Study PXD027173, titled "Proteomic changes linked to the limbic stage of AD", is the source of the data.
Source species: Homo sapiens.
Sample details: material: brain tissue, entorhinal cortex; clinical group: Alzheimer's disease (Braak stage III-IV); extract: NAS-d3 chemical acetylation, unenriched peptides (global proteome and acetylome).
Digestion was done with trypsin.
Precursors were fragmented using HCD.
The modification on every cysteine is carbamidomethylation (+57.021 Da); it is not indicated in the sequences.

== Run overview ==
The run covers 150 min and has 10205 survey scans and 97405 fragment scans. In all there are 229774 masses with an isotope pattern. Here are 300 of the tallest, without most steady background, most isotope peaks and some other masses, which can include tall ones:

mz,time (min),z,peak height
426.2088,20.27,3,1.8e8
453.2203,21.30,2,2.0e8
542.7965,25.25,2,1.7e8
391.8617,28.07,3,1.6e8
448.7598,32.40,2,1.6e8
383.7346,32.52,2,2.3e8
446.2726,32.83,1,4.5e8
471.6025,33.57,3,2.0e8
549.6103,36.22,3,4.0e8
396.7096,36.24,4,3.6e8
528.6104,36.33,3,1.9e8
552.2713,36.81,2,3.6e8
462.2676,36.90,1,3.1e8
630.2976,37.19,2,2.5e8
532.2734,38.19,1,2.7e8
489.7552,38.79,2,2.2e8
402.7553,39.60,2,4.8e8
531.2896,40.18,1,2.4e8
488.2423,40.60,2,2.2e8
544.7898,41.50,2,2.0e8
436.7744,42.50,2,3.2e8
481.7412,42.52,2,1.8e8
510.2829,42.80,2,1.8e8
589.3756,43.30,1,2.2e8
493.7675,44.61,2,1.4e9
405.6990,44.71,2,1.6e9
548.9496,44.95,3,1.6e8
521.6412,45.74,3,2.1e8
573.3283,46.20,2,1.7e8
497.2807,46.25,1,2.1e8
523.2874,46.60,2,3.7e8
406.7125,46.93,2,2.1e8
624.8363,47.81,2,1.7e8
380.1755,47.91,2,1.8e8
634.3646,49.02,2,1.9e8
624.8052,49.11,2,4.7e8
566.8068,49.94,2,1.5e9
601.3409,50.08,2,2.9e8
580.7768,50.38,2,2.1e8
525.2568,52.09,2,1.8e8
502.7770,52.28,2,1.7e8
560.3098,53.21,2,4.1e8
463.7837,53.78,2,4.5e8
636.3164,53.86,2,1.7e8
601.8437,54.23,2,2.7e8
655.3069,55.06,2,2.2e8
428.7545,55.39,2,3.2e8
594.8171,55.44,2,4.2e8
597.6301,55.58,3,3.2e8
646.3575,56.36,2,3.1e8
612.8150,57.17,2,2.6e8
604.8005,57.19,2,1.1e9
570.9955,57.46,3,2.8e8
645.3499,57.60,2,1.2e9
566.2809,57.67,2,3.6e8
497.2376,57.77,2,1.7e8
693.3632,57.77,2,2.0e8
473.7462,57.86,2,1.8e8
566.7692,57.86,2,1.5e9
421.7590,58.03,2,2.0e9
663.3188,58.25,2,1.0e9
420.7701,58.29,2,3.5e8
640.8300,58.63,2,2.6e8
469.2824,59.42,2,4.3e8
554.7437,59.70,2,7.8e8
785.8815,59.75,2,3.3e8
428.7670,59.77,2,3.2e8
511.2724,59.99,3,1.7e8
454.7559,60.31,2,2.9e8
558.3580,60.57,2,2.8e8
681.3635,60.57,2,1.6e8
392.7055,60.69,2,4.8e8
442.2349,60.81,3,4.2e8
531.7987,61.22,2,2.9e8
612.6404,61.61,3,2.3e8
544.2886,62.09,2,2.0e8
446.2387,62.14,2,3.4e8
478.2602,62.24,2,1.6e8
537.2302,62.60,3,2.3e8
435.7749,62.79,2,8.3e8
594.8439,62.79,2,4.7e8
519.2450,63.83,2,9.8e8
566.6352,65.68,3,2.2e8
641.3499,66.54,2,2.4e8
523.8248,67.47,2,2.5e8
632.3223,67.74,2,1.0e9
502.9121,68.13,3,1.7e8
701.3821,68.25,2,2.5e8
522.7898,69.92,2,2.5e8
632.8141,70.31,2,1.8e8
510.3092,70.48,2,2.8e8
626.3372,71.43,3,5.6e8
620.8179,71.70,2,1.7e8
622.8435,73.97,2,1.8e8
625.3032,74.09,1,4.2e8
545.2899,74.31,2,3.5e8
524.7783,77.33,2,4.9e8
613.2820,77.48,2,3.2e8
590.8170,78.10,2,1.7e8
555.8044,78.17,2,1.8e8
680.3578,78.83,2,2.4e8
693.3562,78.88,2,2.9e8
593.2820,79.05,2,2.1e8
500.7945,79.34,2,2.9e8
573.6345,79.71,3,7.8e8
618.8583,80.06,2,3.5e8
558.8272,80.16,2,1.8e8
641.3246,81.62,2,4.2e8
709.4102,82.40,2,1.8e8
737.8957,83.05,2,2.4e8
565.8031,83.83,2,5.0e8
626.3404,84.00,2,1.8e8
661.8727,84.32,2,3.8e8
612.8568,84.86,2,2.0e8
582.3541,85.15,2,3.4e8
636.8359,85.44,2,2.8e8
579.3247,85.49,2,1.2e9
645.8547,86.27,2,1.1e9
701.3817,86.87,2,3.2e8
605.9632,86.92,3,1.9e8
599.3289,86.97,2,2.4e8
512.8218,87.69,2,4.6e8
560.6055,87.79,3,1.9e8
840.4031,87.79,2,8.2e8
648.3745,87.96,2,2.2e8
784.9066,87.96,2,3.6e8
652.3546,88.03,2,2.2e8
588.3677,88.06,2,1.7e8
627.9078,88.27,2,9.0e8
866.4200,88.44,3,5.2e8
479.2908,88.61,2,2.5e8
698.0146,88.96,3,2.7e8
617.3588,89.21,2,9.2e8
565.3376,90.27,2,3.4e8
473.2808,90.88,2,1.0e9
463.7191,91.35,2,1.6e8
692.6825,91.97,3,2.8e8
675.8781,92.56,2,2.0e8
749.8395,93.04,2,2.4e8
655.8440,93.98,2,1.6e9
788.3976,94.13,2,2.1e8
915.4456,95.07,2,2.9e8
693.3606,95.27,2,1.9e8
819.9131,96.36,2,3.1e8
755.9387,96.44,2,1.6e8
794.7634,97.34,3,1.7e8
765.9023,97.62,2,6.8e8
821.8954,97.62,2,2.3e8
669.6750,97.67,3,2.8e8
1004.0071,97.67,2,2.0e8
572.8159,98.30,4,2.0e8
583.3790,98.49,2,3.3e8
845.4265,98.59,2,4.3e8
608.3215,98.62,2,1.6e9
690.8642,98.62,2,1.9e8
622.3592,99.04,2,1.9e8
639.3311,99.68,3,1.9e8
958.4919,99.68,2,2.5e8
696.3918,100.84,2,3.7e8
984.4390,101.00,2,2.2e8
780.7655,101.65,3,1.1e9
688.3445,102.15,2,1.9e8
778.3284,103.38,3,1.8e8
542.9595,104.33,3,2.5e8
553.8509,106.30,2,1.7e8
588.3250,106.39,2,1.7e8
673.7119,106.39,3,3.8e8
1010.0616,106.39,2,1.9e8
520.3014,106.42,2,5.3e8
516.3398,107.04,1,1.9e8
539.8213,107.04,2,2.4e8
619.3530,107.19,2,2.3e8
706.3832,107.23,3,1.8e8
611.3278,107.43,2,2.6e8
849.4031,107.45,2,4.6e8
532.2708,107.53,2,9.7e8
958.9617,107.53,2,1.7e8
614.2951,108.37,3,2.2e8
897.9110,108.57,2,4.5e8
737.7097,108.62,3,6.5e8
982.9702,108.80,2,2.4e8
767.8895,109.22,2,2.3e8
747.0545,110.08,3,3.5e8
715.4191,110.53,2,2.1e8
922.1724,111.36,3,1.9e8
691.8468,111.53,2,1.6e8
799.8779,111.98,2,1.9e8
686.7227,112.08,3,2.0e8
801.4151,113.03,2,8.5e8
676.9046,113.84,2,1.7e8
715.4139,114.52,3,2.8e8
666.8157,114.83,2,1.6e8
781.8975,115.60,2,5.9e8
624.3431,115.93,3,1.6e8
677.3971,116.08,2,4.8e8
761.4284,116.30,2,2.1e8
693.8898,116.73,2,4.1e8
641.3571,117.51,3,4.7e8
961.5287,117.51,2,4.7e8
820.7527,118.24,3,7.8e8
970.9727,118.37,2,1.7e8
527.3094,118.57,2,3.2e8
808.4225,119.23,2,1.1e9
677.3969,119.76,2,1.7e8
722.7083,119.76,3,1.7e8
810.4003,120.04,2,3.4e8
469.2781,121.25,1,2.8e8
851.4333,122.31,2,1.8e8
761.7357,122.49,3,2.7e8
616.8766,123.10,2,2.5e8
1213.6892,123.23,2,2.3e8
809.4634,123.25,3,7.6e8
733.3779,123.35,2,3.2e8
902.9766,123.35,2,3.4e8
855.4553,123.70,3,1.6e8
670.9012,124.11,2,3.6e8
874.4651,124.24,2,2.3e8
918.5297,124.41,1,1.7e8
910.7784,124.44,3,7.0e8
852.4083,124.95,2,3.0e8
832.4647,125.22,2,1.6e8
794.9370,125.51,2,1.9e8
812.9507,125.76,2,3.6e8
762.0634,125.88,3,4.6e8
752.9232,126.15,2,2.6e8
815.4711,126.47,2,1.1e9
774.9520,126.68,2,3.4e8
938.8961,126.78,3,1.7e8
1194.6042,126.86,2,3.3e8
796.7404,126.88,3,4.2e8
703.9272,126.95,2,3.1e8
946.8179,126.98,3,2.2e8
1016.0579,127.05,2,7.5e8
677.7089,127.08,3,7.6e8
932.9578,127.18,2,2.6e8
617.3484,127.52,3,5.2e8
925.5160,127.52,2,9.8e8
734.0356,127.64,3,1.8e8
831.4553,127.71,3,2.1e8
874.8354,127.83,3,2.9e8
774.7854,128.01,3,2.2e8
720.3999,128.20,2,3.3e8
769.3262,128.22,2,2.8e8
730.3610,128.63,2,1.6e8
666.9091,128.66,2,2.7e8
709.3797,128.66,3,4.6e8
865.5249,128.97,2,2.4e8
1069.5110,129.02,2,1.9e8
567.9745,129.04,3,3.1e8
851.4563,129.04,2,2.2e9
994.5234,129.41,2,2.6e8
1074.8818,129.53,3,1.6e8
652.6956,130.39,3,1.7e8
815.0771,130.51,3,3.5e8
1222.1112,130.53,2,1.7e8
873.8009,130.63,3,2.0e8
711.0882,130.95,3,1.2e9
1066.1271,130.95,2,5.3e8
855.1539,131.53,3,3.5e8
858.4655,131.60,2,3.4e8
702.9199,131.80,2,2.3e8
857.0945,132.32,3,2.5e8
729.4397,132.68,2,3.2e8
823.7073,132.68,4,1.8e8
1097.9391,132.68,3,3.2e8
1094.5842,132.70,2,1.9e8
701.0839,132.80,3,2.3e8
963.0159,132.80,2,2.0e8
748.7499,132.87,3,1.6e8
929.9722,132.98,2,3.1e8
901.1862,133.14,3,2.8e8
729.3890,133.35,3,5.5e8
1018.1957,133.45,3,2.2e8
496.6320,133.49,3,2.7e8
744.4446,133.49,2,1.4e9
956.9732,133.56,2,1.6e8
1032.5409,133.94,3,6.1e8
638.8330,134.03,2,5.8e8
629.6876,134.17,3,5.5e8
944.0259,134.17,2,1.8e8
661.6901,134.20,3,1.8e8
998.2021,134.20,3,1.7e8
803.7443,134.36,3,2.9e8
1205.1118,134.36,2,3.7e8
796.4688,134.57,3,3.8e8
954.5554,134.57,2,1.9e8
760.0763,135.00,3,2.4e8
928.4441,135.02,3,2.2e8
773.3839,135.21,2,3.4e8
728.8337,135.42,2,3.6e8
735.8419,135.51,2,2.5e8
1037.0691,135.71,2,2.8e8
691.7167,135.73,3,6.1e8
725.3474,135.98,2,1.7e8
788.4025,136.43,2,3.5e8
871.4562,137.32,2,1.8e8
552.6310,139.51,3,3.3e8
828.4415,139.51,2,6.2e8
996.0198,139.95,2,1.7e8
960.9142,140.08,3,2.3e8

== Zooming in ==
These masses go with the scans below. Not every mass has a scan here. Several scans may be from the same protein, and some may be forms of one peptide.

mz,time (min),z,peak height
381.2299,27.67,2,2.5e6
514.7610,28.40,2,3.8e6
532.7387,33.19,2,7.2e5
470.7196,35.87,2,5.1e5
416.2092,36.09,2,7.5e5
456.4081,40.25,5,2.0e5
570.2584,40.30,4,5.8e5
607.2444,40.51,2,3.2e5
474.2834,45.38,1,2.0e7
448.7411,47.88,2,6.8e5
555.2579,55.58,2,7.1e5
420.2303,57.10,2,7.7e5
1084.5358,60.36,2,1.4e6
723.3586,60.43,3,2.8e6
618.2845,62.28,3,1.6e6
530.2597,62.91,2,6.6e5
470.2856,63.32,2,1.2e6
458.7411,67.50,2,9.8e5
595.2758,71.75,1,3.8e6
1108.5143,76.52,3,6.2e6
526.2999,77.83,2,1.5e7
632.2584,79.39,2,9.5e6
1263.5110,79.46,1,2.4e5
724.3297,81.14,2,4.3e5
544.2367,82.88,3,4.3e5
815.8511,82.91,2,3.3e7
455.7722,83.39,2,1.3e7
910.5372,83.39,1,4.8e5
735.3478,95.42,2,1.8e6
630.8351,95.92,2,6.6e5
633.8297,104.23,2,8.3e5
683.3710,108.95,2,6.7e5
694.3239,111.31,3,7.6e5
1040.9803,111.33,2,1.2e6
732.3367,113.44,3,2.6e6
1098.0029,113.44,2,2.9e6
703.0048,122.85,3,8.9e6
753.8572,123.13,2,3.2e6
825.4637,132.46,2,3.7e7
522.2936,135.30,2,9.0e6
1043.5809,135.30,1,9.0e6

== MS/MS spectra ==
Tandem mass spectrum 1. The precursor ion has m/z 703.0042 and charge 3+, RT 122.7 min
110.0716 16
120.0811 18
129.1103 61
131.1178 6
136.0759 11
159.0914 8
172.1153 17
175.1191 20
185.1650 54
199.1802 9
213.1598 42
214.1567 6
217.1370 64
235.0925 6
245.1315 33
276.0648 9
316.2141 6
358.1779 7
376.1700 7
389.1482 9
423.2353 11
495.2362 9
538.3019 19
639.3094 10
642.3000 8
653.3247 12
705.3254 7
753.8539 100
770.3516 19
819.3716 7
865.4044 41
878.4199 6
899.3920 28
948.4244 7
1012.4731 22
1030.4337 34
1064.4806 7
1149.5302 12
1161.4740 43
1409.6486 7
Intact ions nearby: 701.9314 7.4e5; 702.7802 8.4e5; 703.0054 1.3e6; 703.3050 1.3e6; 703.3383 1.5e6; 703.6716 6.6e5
Suggested sequence: VLLCDPPYHFPDDLSYR
Estimated probability: 99%
From: Contactin-1 (CNTN1, Q12860)
Peak labels:
175.1191  y1
538.3019  y4
653.3247  y5
865.4044  y7
1012.4731  y8
1149.5302  y9
1409.6486  y11
705.3254  y11²⁺
753.8539  y12²⁺
213.1598  b2
376.1700  y6-NH3²⁺
185.1650  a2
276.0648  internal-CD
358.1779  internal-PPY
389.1482  internal-LCD
495.2362  internal-PPYH
642.3000  internal-PPYHF
110.0716  imm. H
120.0811  imm. F
136.0759  imm. Y

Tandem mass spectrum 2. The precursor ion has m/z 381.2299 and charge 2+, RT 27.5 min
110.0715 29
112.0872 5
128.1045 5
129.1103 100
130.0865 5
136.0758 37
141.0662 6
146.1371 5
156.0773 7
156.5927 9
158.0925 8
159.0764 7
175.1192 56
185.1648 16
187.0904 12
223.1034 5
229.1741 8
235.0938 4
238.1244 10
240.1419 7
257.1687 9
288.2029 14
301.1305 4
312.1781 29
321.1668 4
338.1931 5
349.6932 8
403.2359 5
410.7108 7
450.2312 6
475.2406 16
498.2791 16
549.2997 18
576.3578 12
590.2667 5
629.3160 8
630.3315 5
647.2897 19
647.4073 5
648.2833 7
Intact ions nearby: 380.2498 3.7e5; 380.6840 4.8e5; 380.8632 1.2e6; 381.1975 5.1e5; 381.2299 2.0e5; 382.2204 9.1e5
Suggested sequence: LVVTSSR
Estimated probability: 65%
From: WD repeat-containing protein 37 (WDR37, Q9Y2I8), if the peptide is right
Peak labels:
175.1192  y1
450.2312  y4
549.2997  y5
158.0925  y1-NH3
185.1648  a2
112.0872  imm. R-NH3

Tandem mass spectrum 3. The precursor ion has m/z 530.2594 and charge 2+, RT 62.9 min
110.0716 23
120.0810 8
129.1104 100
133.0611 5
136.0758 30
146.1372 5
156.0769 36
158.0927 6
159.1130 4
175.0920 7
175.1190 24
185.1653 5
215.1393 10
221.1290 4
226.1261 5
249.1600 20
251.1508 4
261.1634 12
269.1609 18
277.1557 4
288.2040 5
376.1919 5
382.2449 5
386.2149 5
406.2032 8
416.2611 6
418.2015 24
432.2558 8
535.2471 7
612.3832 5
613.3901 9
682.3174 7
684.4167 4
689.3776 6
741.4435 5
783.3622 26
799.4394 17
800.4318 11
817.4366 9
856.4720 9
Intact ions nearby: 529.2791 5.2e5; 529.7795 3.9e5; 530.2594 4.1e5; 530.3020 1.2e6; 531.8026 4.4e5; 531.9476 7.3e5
Suggested sequence: YLTFEGSSR
Estimated probability: 99%
From: SH3-containing GRB2-like protein 3-interacting protein 1 (SGIP1, Q9BQI5)
Peak labels:
175.1190  y1
406.2032  y4
535.2471  y5
682.3174  y6
783.3622  y7
277.1557  b2
158.0927  y1-NH3
249.1600  a2
120.0810  imm. F
136.0758  imm. Y

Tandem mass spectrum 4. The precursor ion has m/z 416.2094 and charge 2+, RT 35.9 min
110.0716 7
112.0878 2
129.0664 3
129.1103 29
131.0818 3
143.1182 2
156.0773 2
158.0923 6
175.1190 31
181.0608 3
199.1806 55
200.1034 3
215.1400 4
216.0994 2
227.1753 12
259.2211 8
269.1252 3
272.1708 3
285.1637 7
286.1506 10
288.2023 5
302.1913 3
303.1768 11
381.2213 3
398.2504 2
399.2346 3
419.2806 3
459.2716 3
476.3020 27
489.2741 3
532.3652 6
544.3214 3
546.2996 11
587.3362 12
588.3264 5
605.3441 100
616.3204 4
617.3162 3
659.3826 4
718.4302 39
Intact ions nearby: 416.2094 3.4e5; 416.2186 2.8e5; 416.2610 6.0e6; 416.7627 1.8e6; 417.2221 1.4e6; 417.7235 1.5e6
Suggested sequence: QDERAGR
Estimated probability: 98%
From: Lanosterol synthase (LSS, P48449)
Peak labels:
175.1190  y1
303.1768  y3
459.2716  y4
588.3264  y5
158.0923  y1-NH3
286.1506  y3-NH3
216.0994  a2
112.0878  imm. R-NH3

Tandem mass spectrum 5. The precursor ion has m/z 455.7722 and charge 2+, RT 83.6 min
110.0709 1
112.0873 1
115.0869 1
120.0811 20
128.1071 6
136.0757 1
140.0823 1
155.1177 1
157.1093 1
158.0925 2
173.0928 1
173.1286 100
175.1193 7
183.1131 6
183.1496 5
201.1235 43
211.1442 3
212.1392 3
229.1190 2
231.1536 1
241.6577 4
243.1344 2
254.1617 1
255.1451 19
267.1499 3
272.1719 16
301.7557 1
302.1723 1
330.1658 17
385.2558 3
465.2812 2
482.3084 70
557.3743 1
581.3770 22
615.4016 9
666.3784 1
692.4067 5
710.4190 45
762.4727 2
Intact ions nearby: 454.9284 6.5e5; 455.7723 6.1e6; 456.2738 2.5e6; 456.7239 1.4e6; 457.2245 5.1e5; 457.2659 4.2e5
Suggested sequence: SIEVPIPR
Estimated probability: 99%
From: Contactin-1 (CNTN1, Q12860)
Peak labels:
175.1193  y1
272.1719  y2
385.2558  y3
482.3084  y4
241.6577  y4²⁺
581.3770  y5
710.4190  y6
201.1235  b2
330.1658  b3
157.1093  y1-H2O
158.0925  y1-NH3
254.1617  y2-H2O
255.1451  y2-NH3
465.2812  y4-NH3
692.4067  y6-H2O
183.1131  b2-H2O
173.1286  a2
302.1723  a3
183.1496  internal-PI-CO
211.1442  internal-PI
229.1190  internal-EV
243.1344  internal-IE
112.0873  imm. R-NH3

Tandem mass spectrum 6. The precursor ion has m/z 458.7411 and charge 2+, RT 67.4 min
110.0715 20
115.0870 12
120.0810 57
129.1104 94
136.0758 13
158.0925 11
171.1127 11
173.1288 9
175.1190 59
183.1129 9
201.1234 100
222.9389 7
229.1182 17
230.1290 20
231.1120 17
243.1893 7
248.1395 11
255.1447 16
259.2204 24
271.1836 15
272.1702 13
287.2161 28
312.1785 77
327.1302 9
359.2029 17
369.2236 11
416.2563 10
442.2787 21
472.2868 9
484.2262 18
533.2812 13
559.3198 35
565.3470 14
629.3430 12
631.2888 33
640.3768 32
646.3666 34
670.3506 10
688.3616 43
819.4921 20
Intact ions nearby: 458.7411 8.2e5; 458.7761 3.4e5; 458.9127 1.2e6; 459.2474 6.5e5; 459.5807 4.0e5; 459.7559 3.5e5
Suggested sequence: DLESLSPR
Estimated probability: 99%
From: Protein FAM131B (FAM131B, Q86XD5)
Peak labels:
175.1190  y1
272.1702  y2
359.2029  y3
472.2868  y4
559.3198  y5
688.3616  y6
229.1182  b2
158.0925  y1-NH3
255.1447  y2-NH3
670.3506  y6-H2O
201.1234  a2

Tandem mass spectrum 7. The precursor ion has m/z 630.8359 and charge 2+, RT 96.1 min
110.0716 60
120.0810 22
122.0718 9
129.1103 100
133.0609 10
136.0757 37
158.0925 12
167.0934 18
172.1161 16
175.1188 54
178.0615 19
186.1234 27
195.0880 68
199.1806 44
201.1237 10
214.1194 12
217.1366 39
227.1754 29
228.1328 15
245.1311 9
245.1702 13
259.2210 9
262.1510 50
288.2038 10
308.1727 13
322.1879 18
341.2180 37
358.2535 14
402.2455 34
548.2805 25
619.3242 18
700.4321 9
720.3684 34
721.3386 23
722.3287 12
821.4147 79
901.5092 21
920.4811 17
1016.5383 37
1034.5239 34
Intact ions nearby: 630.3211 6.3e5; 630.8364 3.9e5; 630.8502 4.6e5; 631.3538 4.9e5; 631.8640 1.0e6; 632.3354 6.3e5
Suggested sequence: MLDSNGELLIR
Estimated probability: 99%
From: Contactin-1 (CNTN1, Q12860)
Peak labels:
175.1188  y1
288.2038  y2
700.4321  y6
901.5092  y8
1016.5383  y9
245.1311  b2
158.0925  y1-NH3
217.1366  a2

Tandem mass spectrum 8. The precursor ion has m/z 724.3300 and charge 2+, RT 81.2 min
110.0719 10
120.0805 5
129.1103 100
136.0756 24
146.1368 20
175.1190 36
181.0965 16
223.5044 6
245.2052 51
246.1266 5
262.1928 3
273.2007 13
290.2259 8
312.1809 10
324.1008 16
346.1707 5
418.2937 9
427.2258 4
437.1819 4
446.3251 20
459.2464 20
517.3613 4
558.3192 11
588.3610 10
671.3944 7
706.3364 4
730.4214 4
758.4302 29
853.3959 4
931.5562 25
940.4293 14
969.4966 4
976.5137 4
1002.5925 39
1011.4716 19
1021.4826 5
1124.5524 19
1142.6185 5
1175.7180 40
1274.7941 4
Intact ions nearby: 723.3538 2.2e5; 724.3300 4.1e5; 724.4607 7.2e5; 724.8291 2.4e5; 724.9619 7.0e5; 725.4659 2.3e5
Suggested sequence: YCLASNNYGMVR
Estimated probability: 75%
From: Contactin-1 (CNTN1, Q12860), if the peptide is right
Peak labels:
175.1190  y1
853.3959  y7
940.4293  y8
1011.4716  y9
1124.5524  y10
324.1008  b2
437.1819  b3
136.0756  imm. Y

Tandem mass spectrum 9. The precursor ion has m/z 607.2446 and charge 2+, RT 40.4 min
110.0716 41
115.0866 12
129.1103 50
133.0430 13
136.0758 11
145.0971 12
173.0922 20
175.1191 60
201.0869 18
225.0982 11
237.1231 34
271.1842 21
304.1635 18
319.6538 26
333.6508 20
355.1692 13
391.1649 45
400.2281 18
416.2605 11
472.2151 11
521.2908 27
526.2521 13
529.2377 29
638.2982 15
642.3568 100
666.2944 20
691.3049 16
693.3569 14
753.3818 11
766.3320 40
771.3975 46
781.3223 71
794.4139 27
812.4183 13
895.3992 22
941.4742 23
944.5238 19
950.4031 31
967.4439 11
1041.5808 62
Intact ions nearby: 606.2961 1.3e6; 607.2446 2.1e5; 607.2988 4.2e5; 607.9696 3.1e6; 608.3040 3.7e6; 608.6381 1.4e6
Suggested sequence: TACDPSDYER
Estimated probability: 65%
From: Plexin-C1 (PLXNC1, O60486), if the peptide is right
Peak labels:
175.1191  y1
304.1635  y2
766.3320  y6
173.0922  b2
145.0971  a2
133.0430  imm. C(cam)
136.0758  imm. Y

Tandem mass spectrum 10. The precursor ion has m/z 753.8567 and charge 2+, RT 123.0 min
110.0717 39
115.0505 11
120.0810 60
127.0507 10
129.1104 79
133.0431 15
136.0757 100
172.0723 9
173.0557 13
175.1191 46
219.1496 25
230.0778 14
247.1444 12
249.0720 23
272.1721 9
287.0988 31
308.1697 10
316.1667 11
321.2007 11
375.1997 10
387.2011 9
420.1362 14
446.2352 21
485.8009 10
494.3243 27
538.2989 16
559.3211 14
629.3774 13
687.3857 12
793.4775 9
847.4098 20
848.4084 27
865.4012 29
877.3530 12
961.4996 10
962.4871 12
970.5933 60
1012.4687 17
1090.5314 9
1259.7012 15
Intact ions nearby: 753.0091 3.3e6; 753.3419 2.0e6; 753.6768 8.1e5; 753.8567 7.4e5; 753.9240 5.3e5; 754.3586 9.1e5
Relative to scan 1, this peptide measures about 600.29 Da lighter. The peaks in common include that scan's y1, y4, y7 and y8.
Suggested sequence: PPYHFPDDLSYR
Estimated probability: 65%
From: Contactin-1 (CNTN1, Q12860), if the peptide is right
Peak labels:
175.1191  y1
538.2989  y4
865.4012  y7
1012.4687  y8
847.4098  y7-H2O
110.0717  imm. H
120.0810  imm. F
136.0757  imm. Y

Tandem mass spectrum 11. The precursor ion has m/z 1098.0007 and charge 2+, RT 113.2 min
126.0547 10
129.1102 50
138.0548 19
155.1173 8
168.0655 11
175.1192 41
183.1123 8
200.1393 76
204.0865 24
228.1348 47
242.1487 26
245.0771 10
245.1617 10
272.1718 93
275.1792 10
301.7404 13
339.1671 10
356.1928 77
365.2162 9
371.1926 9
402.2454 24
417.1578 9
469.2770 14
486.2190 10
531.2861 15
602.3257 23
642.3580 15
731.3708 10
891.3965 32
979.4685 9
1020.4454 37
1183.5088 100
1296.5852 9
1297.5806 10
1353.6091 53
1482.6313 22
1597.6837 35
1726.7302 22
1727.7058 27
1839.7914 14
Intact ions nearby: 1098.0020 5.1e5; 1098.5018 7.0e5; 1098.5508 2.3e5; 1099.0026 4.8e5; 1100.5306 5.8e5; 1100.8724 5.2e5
Suggested sequence: NIQLEDEGIYECEAENIR
Estimated probability: 99%
From: Contactin-1 (CNTN1, Q12860)
Peak labels:
175.1192  y1
402.2454  y3
531.2861  y4
602.3257  y5
731.3708  y6
891.3965  y7
1020.4454  y8
1183.5088  y9
1296.5852  y10
1353.6091  y11
1482.6313  y12
1597.6837  y13
1726.7302  y14
1839.7914  y15
228.1348  b2
356.1928  b3
469.2770  b4
339.1671  b3-NH3
200.1393  a2
242.1487  internal-IQ
245.0771  internal-ED
371.1926  internal-QLE
486.2190  internal-QLED
1297.5806  y10+i

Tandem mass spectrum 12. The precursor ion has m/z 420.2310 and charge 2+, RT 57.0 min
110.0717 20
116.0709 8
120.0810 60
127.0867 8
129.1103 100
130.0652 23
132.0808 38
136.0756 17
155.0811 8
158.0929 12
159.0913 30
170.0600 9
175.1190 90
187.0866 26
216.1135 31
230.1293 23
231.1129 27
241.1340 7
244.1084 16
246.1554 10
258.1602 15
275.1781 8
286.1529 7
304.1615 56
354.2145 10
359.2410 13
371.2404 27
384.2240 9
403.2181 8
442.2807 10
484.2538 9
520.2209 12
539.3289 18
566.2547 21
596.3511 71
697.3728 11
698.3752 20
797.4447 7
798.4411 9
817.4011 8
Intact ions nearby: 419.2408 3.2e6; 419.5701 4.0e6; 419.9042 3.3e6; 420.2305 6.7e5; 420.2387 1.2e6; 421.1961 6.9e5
Suggested sequence: GWGPAPVR
Estimated probability: 90%
From: Zinc finger FYVE domain-containing protein 1 (ZFYVE1, Q9HBF4)
Peak labels:
175.1190  y1
371.2404  y3
442.2807  y4
539.3289  y5
596.3511  y6
244.1084  b2
158.0929  y1-NH3
354.2145  y3-NH3
216.1135  a2
159.0913  imm. W

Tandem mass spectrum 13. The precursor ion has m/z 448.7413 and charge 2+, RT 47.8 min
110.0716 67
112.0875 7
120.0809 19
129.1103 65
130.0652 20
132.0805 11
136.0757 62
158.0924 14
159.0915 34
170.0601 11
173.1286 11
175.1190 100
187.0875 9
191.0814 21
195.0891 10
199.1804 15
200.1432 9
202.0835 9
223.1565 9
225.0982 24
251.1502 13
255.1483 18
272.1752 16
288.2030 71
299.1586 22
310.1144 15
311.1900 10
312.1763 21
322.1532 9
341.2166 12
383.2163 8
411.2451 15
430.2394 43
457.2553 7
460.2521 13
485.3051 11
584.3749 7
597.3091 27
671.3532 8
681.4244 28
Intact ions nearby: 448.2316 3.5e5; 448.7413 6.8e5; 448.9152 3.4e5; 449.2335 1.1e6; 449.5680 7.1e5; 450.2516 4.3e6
Suggested sequence: WLHGDLR
Estimated probability: 95%
From: Methanethiol oxidase (SELENBP1, Q13228)
Peak labels:
175.1190  y1
288.2030  y2
460.2521  y4
597.3091  y5
299.1586  y5²⁺
158.0924  y1-NH3
272.1752  a2
195.0891  internal-HG
223.1565  internal-LH-CO
251.1502  internal-LH
310.1144  internal-HGD
110.0716  imm. H
112.0875  imm. R-NH3
159.0915  imm. W

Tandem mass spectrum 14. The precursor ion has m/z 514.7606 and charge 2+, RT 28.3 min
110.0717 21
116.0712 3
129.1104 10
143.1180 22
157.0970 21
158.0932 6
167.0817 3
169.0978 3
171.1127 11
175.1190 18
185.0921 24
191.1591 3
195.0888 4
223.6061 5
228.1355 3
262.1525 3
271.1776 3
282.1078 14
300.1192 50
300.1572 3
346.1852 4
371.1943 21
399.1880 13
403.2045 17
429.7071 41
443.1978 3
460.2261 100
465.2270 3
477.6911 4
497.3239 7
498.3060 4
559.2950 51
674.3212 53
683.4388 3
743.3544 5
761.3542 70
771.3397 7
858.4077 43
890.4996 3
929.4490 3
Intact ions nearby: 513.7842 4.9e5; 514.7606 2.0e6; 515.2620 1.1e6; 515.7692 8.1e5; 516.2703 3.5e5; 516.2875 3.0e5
Suggested sequence: VAPSDVGGGGGR
Estimated probability: 99%
From: Contactin-1 (CNTN1, Q12860)
Peak labels:
175.1190  y1
346.1852  y4
403.2045  y5
460.2261  y6
559.2950  y7
674.3212  y8
761.3542  y9
858.4077  y10
429.7071  y10²⁺
929.4490  y11
465.2270  y11²⁺
171.1127  b2
158.0932  y1-NH3
443.1978  y6-NH3
143.1180  a2
157.0970  internal-VG
167.0817  internal-PS-H2O
169.0978  internal-AP
185.0921  internal-PS
282.1078  internal-PSD-H2O
300.1192  internal-PSD
399.1880  internal-PSDV

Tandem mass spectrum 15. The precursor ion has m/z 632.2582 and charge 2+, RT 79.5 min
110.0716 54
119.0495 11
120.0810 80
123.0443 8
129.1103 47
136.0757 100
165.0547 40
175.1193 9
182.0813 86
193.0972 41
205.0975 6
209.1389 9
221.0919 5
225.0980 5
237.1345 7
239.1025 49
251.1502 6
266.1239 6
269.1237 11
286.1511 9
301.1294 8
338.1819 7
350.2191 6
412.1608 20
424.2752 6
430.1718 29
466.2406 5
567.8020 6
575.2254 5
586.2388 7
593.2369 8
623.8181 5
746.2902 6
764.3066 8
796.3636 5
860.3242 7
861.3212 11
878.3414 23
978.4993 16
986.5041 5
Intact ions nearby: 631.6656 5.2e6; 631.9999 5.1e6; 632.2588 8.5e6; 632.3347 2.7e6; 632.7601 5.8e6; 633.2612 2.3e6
Suggested sequence: EYHYGNNFGY
Estimated probability: 99%
From: Contactin-1 (CNTN1, Q12860)
Peak labels:
182.0813  y1
239.1025  y2
430.1718  b3
593.2369  b4
764.3066  b6
878.3414  b7
221.0919  y2-H2O
412.1608  b3-H2O
575.2254  b4-H2O
746.2902  b6-H2O
860.3242  b7-H2O
861.3212  b7-NH3
205.0975  internal-FG
301.1294  internal-YH
110.0716  imm. H
120.0810  imm. F
136.0757  imm. Y

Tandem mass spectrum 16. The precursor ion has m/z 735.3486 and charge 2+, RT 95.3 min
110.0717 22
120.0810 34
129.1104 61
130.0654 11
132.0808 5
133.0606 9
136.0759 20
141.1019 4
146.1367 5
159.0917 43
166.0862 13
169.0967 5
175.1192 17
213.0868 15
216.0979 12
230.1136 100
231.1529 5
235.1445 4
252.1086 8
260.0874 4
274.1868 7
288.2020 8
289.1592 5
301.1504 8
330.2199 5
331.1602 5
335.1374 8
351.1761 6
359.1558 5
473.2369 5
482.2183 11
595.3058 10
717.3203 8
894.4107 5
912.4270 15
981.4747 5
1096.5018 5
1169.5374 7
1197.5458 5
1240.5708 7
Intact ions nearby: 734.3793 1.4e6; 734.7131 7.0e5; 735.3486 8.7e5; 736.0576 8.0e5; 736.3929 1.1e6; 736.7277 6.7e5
Suggested sequence: HNVMISTEWAAPN
Estimated probability: 99%
From: Methanethiol oxidase (SELENBP1, Q13228)
Peak labels:
133.0606  y1
230.1136  y2
301.1504  y3
252.1086  b2
351.1761  b3
482.2183  b4
595.3058  b5
912.4270  b8
1169.5374  b10
1240.5708  b11
213.0868  y2-NH3
894.4107  b8-H2O
141.1019  internal-AP-CO
169.0967  internal-AP
110.0717  imm. H
159.0917  imm. W

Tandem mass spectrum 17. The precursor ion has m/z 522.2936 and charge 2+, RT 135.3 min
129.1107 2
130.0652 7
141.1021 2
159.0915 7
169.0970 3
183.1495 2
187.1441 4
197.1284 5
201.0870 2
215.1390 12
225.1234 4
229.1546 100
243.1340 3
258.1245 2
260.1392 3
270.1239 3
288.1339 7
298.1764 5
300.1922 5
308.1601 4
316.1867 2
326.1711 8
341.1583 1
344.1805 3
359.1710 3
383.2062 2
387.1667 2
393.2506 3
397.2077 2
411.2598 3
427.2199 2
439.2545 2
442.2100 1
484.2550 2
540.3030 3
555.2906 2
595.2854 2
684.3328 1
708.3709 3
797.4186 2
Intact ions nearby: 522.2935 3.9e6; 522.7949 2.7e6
Suggested sequence: ELTITWAPL
Estimated probability: 98%
From: Contactin-1 (CNTN1, Q12860)
Peak labels:
229.1546  y2
300.1922  y3
243.1340  b2
344.1805  b3
225.1234  b2-H2O
326.1711  b3-H2O
439.2545  b4-H2O
540.3030  b5-H2O
797.4186  b7-H2O
215.1390  a2
316.1867  a3
141.1021  internal-AP-CO
169.0970  internal-AP
258.1245  internal-WA
260.1392  internal-TW-CO
270.1239  internal-TW-H2O
288.1339  internal-TW
341.1583  internal-TWA-H2O
359.1710  internal-TWA
159.0915  imm. W

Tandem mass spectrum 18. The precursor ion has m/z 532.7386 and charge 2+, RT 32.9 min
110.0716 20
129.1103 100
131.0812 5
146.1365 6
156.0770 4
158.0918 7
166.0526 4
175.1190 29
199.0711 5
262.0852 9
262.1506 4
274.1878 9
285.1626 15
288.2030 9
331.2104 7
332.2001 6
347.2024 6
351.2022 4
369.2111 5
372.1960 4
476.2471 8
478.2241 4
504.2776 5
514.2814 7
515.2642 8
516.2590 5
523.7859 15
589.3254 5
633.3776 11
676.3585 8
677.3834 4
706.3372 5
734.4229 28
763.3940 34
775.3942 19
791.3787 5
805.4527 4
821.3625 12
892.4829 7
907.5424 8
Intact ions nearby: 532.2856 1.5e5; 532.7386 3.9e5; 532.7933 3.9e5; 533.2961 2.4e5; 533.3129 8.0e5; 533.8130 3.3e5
Suggested sequence: CEPSSTDLR
Estimated probability: 98%
From: SH3-containing GRB2-like protein 3-interacting protein 1 (SGIP1, Q9BQI5)
Peak labels:
175.1190  y1
288.2030  y2
504.2776  y4
775.3942  y7
158.0918  y1-NH3
262.0852  a2

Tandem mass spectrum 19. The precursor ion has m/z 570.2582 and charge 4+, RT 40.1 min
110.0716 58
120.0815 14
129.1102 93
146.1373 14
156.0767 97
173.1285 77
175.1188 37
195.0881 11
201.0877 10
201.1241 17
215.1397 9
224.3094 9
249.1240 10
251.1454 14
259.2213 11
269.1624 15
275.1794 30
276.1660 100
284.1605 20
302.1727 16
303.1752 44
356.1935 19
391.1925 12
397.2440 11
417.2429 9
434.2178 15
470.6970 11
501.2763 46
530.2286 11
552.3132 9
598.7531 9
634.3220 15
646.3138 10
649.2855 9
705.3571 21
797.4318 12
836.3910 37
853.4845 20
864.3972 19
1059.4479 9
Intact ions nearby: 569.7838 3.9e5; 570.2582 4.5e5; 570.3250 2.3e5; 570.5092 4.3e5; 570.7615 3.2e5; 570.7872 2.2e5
Suggested sequence: SLTGHDQELTHCCTHPTQR
Estimated probability: 90%
From: WD repeat-containing protein 37 (WDR37, Q9Y2I8)
Peak labels:
175.1188  y1
303.1752  y2
501.2763  y4
251.1454  y4²⁺
1059.4479  y8
530.2286  y8²⁺
598.7531  y9²⁺
649.2855  y10²⁺
201.1241  b2
302.1727  b3
284.1605  b3-H2O
173.1285  a2
110.0716  imm. H

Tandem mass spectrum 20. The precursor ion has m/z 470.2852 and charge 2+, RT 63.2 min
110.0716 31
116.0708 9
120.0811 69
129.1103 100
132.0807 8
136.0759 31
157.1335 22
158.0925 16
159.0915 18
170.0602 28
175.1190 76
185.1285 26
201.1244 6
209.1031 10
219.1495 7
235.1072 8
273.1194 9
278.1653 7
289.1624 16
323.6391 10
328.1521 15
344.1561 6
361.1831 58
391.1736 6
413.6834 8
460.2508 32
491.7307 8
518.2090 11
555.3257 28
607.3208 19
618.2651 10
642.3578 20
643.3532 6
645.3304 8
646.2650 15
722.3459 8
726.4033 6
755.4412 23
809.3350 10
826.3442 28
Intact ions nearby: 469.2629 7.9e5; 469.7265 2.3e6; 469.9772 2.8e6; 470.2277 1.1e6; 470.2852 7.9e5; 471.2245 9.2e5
Suggested sequence: IALSPSPVR
Estimated probability: 99%
From: SH3-containing GRB2-like protein 3-interacting protein 1 (SGIP1, Q9BQI5)
Peak labels:
175.1190  y1
555.3257  y5
278.1653  y5²⁺
642.3578  y6
755.4412  y7
185.1285  b2
158.0925  y1-NH3
157.1335  a2

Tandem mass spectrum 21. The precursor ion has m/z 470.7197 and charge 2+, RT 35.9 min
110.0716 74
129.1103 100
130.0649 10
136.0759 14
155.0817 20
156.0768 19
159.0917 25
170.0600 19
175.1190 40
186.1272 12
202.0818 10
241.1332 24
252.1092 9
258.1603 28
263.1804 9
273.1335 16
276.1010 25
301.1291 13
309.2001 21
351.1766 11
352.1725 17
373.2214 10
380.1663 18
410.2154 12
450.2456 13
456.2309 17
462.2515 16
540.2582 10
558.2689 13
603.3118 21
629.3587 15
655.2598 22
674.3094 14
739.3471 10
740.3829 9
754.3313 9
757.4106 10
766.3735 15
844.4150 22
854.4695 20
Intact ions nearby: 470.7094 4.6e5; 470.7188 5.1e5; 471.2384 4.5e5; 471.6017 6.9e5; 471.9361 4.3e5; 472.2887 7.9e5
Suggested sequence: SNNYGMVR
Estimated probability: 35%
From: Contactin-1 (CNTN1, Q12860), if the peptide is right
Peak labels:
175.1190  y1
462.2515  y4
739.3471  y6
202.0818  b2
136.0759  imm. Y

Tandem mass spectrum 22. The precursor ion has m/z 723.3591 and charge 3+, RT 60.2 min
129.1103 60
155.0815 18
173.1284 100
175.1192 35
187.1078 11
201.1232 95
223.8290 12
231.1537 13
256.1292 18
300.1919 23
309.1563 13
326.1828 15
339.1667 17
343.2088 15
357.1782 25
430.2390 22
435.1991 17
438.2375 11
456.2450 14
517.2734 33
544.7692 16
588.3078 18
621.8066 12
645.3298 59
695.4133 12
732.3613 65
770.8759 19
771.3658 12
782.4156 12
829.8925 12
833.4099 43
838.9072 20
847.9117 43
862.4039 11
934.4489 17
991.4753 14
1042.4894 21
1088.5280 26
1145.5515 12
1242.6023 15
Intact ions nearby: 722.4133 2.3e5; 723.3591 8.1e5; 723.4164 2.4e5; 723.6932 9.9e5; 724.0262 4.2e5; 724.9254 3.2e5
Suggested sequence: TVVSSPGPGSGPGPGTTSGASSPAR
Estimated probability: 99%
From: SH3-containing GRB2-like protein 3-interacting protein 1 (SGIP1, Q9BQI5)
Peak labels:
175.1192  y1
343.2088  y3
430.2390  y4
517.2734  y5
588.3078  y6
645.3298  y7
732.3613  y8
833.4099  y9
934.4489  y10
991.4753  y11
1088.5280  y12
544.7692  y12²⁺
1145.5515  y13
1242.6023  y14
621.8066  y14²⁺
770.8759  y18²⁺
847.9117  y20²⁺
201.1232  b2
300.1919  b3
326.1828  y3-NH3
838.9072  y20-H2O²⁺
456.2450  b5-H2O
173.1284  a2
155.0815  internal-PG
187.1078  internal-VS
256.1292  internal-PGT
309.1563  internal-PGPG
339.1667  internal-SPGP
357.1782  internal-PGTT

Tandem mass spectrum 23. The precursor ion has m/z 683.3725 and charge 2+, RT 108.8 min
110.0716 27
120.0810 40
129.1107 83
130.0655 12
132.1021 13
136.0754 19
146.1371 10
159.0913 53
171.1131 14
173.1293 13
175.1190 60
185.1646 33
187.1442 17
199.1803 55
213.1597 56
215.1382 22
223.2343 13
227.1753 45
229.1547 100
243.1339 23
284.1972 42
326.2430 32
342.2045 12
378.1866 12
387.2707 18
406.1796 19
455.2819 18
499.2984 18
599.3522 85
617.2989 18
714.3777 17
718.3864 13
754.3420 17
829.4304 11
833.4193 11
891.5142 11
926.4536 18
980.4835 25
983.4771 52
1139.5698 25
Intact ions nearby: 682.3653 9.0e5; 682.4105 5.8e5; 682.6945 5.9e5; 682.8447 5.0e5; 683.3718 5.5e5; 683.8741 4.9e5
Suggested sequence: ILGVGPDDPDLVR
Estimated probability: 99%
From: Lanosterol synthase (LSS, P48449)
Peak labels:
175.1190  y1
387.2707  y3
599.3522  y5
714.3777  y6
926.4536  y8
983.4771  y9
1139.5698  y11
227.1753  b2
284.1972  b3
199.1803  a2

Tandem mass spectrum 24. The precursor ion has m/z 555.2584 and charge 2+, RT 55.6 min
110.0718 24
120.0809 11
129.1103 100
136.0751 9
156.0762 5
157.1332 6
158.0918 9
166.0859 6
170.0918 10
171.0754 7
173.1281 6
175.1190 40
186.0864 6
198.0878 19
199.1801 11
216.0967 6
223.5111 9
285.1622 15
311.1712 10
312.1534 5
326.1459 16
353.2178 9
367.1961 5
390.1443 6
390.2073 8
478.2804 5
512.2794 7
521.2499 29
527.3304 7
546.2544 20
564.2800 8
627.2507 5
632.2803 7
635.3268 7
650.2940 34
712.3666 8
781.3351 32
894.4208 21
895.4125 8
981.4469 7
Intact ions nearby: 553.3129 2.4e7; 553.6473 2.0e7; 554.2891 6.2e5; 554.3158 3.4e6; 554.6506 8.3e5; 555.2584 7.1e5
Suggested sequence: QSLMEMQSR
Estimated probability: 99%
From: Optineurin (OPTN, Q96CV9)
Peak labels:
175.1190  y1
390.2073  y3
521.2499  y4
650.2940  y5
781.3351  y6
894.4208  y7
981.4469  y8
216.0967  b2
158.0918  y1-NH3
632.2803  y5-H2O
198.0878  b2-H2O
311.1712  b3-H2O
312.1534  b3-NH3
546.2544  p-H2O²⁺

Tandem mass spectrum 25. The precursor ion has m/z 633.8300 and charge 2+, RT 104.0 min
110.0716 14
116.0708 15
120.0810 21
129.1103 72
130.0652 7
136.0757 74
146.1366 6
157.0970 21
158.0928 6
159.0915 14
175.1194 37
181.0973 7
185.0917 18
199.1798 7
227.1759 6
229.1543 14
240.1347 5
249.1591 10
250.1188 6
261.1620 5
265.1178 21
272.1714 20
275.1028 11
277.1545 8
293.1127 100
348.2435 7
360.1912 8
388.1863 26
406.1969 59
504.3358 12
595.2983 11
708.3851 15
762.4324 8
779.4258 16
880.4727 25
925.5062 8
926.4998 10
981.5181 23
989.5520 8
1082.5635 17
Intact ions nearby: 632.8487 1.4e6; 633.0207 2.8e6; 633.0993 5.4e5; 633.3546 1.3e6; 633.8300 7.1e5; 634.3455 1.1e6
Suggested sequence: SPTTTALCLFR
Estimated probability: 99%
From: Plexin-C1 (PLXNC1, O60486)
Peak labels:
175.1194  y1
595.2983  y4
708.3851  y5
779.4258  y6
880.4727  y7
981.5181  y8
1082.5635  y9
185.0917  b2
158.0928  y1-NH3
157.0970  a2
120.0810  imm. F

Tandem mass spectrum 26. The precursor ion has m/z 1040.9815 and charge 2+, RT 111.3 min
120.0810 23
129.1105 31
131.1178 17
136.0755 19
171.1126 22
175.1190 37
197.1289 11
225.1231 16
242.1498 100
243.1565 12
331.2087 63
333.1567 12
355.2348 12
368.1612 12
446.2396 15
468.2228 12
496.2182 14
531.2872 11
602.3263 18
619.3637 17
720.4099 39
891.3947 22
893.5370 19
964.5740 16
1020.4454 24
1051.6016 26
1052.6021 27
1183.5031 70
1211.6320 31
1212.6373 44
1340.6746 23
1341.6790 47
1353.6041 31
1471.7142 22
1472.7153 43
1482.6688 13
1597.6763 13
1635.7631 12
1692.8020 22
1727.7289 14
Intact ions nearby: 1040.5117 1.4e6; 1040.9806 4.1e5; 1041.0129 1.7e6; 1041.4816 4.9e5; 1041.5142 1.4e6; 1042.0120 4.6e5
Against scan 11, the neutral mass is about 114.04 Da lighter. Shared peaks include scan 11's y1, y4, y5, y7, y8, y9, y11 and y13. Shifted by that mass: scan 11's b3 to 242.1498 (b2 here), b4 to 355.2348 (b3 here).
Suggested sequence: IQLEDEGIYECEAENIR
Estimated probability: 99%
From: Contactin-1 (CNTN1, Q12860)
Peak labels:
175.1190  y1
531.2872  y4
602.3263  y5
891.3947  y7
1020.4454  y8
1183.5031  y9
1353.6041  y11
1482.6688  y12
1597.6763  y13
242.1498  b2
355.2348  b3
225.1231  b2-NH3
136.0755  imm. Y

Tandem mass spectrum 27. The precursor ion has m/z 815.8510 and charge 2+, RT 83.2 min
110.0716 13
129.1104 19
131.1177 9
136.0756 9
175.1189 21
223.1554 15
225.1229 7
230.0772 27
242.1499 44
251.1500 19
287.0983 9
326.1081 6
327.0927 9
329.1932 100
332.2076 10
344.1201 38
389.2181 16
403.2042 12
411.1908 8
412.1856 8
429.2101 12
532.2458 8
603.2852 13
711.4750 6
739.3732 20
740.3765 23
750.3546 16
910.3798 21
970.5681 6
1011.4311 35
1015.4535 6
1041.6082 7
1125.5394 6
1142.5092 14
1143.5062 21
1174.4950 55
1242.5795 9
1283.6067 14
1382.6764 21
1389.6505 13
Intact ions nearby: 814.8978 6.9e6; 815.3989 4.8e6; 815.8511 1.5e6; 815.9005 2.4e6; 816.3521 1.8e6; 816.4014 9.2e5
Suggested sequence: NDGGIYTCFAENNR
Estimated probability: 99%
From: Contactin-1 (CNTN1, Q12860)
Peak labels:
175.1189  y1
403.2042  y3
532.2458  y4
603.2852  y5
750.3546  y6
910.3798  y7
1011.4311  y8
1174.4950  y9
230.0772  b2
287.0983  b3
344.1201  b4
326.1081  b4-H2O
327.0927  b4-NH3
136.0756  imm. Y

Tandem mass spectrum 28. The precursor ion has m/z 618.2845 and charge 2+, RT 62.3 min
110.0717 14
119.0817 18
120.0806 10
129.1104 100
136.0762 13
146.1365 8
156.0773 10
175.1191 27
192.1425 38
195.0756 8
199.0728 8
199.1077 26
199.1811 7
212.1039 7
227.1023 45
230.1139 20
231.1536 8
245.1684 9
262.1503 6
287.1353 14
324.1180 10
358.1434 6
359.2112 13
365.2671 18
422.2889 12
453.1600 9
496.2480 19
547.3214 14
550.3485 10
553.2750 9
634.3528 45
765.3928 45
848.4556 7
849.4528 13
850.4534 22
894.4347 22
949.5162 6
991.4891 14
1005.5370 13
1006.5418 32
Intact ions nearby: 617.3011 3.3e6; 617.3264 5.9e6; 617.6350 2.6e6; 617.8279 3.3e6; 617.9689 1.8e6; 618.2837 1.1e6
Suggested sequence: EDPEMSTALSR
Estimated probability: 99%
From: Protein FAM131B (FAM131B, Q86XD5)
Peak labels:
175.1191  y1
262.1503  y2
547.3214  y5
634.3528  y6
765.3928  y7
894.4347  y8
991.4891  y9
496.2480  y9²⁺
324.1180  b3-H2O
453.1600  b4-H2O
358.1434  internal-PEM

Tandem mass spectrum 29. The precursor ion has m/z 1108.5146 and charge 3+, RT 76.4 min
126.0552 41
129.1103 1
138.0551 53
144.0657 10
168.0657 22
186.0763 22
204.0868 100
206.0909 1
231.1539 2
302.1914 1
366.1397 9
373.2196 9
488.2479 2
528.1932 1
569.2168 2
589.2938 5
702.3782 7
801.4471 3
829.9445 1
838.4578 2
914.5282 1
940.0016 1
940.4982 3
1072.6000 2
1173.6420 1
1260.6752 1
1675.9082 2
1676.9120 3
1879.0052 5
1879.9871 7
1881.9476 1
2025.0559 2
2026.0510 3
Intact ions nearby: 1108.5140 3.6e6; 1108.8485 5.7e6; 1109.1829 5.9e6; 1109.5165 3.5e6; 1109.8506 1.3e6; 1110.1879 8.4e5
Suggested sequence: NDGGIYT[+79.9663]CFAENNRGKANSTGTLVITDPTR via the M+1 peak
Estimated probability: 40%
Other contenders: NDGGIY[+79.9663]TCFAENNRGKANSTGTLVITDPTR via the M+1 peak - 40%; NDGGIYTCFAENNRGKANS[+79.9663]TGTLVITDPTR via the M+1 peak - 10%
The fragments leave the site open.
From: Contactin-1 (CNTN1, Q12860)
Peak labels (best match):
373.2196  y3
488.2479  y4
589.2938  y5
702.3782  y6
801.4471  y7
914.5282  y8
1072.6000  y10
1173.6420  y11
1260.6752  y12

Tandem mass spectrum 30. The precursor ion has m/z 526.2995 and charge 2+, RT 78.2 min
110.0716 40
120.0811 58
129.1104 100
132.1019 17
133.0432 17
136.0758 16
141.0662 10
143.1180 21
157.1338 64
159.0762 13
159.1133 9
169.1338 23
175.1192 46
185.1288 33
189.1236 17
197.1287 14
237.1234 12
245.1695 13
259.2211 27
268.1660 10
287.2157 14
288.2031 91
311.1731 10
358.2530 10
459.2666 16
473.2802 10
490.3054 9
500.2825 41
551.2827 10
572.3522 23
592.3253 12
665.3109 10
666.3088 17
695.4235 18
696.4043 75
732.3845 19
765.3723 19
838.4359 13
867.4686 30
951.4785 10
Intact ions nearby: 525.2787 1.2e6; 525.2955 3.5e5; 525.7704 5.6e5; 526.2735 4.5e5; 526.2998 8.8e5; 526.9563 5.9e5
Suggested sequence: ALGNPVPDIR
Estimated probability: 99%
From: Contactin-1 (CNTN1, Q12860)
Peak labels:
175.1192  y1
288.2031  y2
500.2825  y4
696.4043  y6
867.4686  y8
185.1288  b2
157.1338  a2
311.1731  internal-NPV

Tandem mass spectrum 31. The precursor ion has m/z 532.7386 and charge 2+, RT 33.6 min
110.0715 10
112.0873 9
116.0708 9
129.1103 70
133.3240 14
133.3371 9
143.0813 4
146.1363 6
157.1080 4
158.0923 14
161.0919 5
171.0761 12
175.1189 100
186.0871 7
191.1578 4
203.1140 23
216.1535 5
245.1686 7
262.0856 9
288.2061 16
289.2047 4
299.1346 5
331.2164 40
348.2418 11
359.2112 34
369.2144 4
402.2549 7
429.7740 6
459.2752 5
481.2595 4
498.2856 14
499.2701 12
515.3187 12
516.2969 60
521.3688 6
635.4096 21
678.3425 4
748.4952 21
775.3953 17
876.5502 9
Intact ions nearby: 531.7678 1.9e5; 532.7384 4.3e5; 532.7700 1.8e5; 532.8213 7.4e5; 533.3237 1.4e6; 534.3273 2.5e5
The same precursor as scan 18. Recurring here: scan 18's y1, y2 and y7.
Suggested sequence: CEPSSTDLR
Estimated probability: 98%
From: SH3-containing GRB2-like protein 3-interacting protein 1 (SGIP1, Q9BQI5)
Peak labels:
175.1189  y1
288.2061  y2
678.3425  y6
775.3953  y7
157.1080  y1-H2O
158.0923  y1-NH3
262.0856  a2
112.0873  imm. R-NH3

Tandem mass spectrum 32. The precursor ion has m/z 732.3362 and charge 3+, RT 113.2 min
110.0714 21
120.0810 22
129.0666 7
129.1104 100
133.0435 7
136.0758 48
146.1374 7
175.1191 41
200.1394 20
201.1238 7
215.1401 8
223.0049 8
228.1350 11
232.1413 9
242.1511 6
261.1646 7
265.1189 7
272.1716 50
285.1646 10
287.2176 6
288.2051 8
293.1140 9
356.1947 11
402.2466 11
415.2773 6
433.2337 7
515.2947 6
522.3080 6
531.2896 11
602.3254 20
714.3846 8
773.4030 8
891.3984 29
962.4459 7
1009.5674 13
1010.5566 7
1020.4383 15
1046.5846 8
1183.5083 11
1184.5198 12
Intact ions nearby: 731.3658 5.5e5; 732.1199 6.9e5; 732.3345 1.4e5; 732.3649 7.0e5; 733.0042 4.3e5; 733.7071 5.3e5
Same neutral mass as scan 11, at another charge and at about the same time. The peaks in common include that scan's b3, y1, y3, y4, y5, y7, y8 and y9.
Suggested sequence: NIQLEDEGIYECEAENIR
Estimated probability: 99%
From: Contactin-1 (CNTN1, Q12860)
Peak labels:
175.1191  y1
288.2051  y2
402.2466  y3
531.2896  y4
602.3254  y5
891.3984  y7
1020.4383  y8
1183.5083  y9
228.1350  b2
356.1947  b3
200.1394  a2
133.0435  imm. C(cam)
136.0758  imm. Y
1184.5198  y9+i

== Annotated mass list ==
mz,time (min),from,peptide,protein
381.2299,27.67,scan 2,LVVTSSR (uncertain),"WDR37, if the peptide is right"
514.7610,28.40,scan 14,VAPSDVGGGGGR,CNTN1
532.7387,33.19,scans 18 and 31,CEPSSTDLR,SGIP1
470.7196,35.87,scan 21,SNNYGMVR (only a guess),"CNTN1, if the peptide is right"
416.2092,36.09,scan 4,QDERAGR,LSS
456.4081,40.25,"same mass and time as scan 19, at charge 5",SLTGHDQELTHCCTHPTQR,WDR37
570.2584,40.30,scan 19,SLTGHDQELTHCCTHPTQR,WDR37
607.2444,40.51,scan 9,TACDPSDYER (uncertain),"PLXNC1, if the peptide is right"
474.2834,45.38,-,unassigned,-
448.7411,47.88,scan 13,WLHGDLR,SELENBP1
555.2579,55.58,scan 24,QSLMEMQSR,OPTN
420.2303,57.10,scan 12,GWGPAPVR,ZFYVE1
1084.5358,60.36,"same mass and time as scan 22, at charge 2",TVVSSPGPGSGPGPGTTSGASSPAR,SGIP1
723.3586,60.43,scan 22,TVVSSPGPGSGPGPGTTSGASSPAR,SGIP1
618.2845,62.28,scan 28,EDPEMSTALSR,FAM131B
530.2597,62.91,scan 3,YLTFEGSSR,SGIP1
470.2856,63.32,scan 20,IALSPSPVR,SGIP1
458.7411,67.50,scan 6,DLESLSPR,FAM131B
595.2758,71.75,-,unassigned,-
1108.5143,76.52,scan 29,NDGGIYT[+79.9663]CFAENNRGKANSTGTLVITDPTR via the M+1 peak (site uncertain),CNTN1
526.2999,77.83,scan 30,ALGNPVPDIR,CNTN1
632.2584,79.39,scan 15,EYHYGNNFGY,CNTN1
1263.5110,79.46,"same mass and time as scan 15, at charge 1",EYHYGNNFGY,CNTN1
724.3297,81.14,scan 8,YCLASNNYGMVR (uncertain),"CNTN1, if the peptide is right"
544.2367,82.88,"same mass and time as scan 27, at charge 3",NDGGIYTCFAENNR,CNTN1
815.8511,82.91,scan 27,NDGGIYTCFAENNR,CNTN1
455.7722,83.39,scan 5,SIEVPIPR,CNTN1
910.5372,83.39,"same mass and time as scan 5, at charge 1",SIEVPIPR,CNTN1
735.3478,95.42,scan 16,HNVMISTEWAAPN,SELENBP1
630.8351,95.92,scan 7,MLDSNGELLIR,CNTN1
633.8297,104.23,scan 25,SPTTTALCLFR,PLXNC1
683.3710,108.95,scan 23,ILGVGPDDPDLVR,LSS
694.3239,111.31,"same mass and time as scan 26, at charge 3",IQLEDEGIYECEAENIR,CNTN1
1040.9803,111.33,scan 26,IQLEDEGIYECEAENIR,CNTN1
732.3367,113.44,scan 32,NIQLEDEGIYECEAENIR,CNTN1
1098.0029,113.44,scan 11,NIQLEDEGIYECEAENIR,CNTN1
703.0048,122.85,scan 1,VLLCDPPYHFPDDLSYR,CNTN1
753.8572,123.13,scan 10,PPYHFPDDLSYR (uncertain),"CNTN1, if the peptide is right"
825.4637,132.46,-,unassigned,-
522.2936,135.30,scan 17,ELTITWAPL,CNTN1
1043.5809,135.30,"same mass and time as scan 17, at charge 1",ELTITWAPL,CNTN1

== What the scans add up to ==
- Scans 1, 5, 7, 11, 14, 15, 17, 26, 27, 29, 30 and 32: 11 peptides of Contactin-1 (CNTN1, Q12860). These scans cover residues 155-171, 265-274, 299-316, 477-506, 561-571, 708-719, 722-730, 733-742 and 961-968 of its 1018 residues. Scans 8, 10 and 21 may belong here too.
- Scans 3, 18, 20, 22 and 31: 4 peptides of SH3-containing GRB2-like protein 3-interacting protein 1 (SGIP1, Q9BQI5). These scans cover residues 146-154, 421-445, 539-547 and 696-704 of its 828 residues.
- Scans 4 and 23: 2 peptides of Lanosterol synthase (LSS, P48449). These scans cover residues 40-46 and 163-175 of its 732 residues.
- Scans 6 and 28: 2 peptides of Protein FAM131B (FAM131B, Q86XD5). These scans cover residues 292-310 of its 332 residues.
- Scans 13 and 16: 2 peptides of Methanethiol oxidase (SELENBP1, Q13228). These scans cover residues 196-208 and 327-333 of its 472 residues.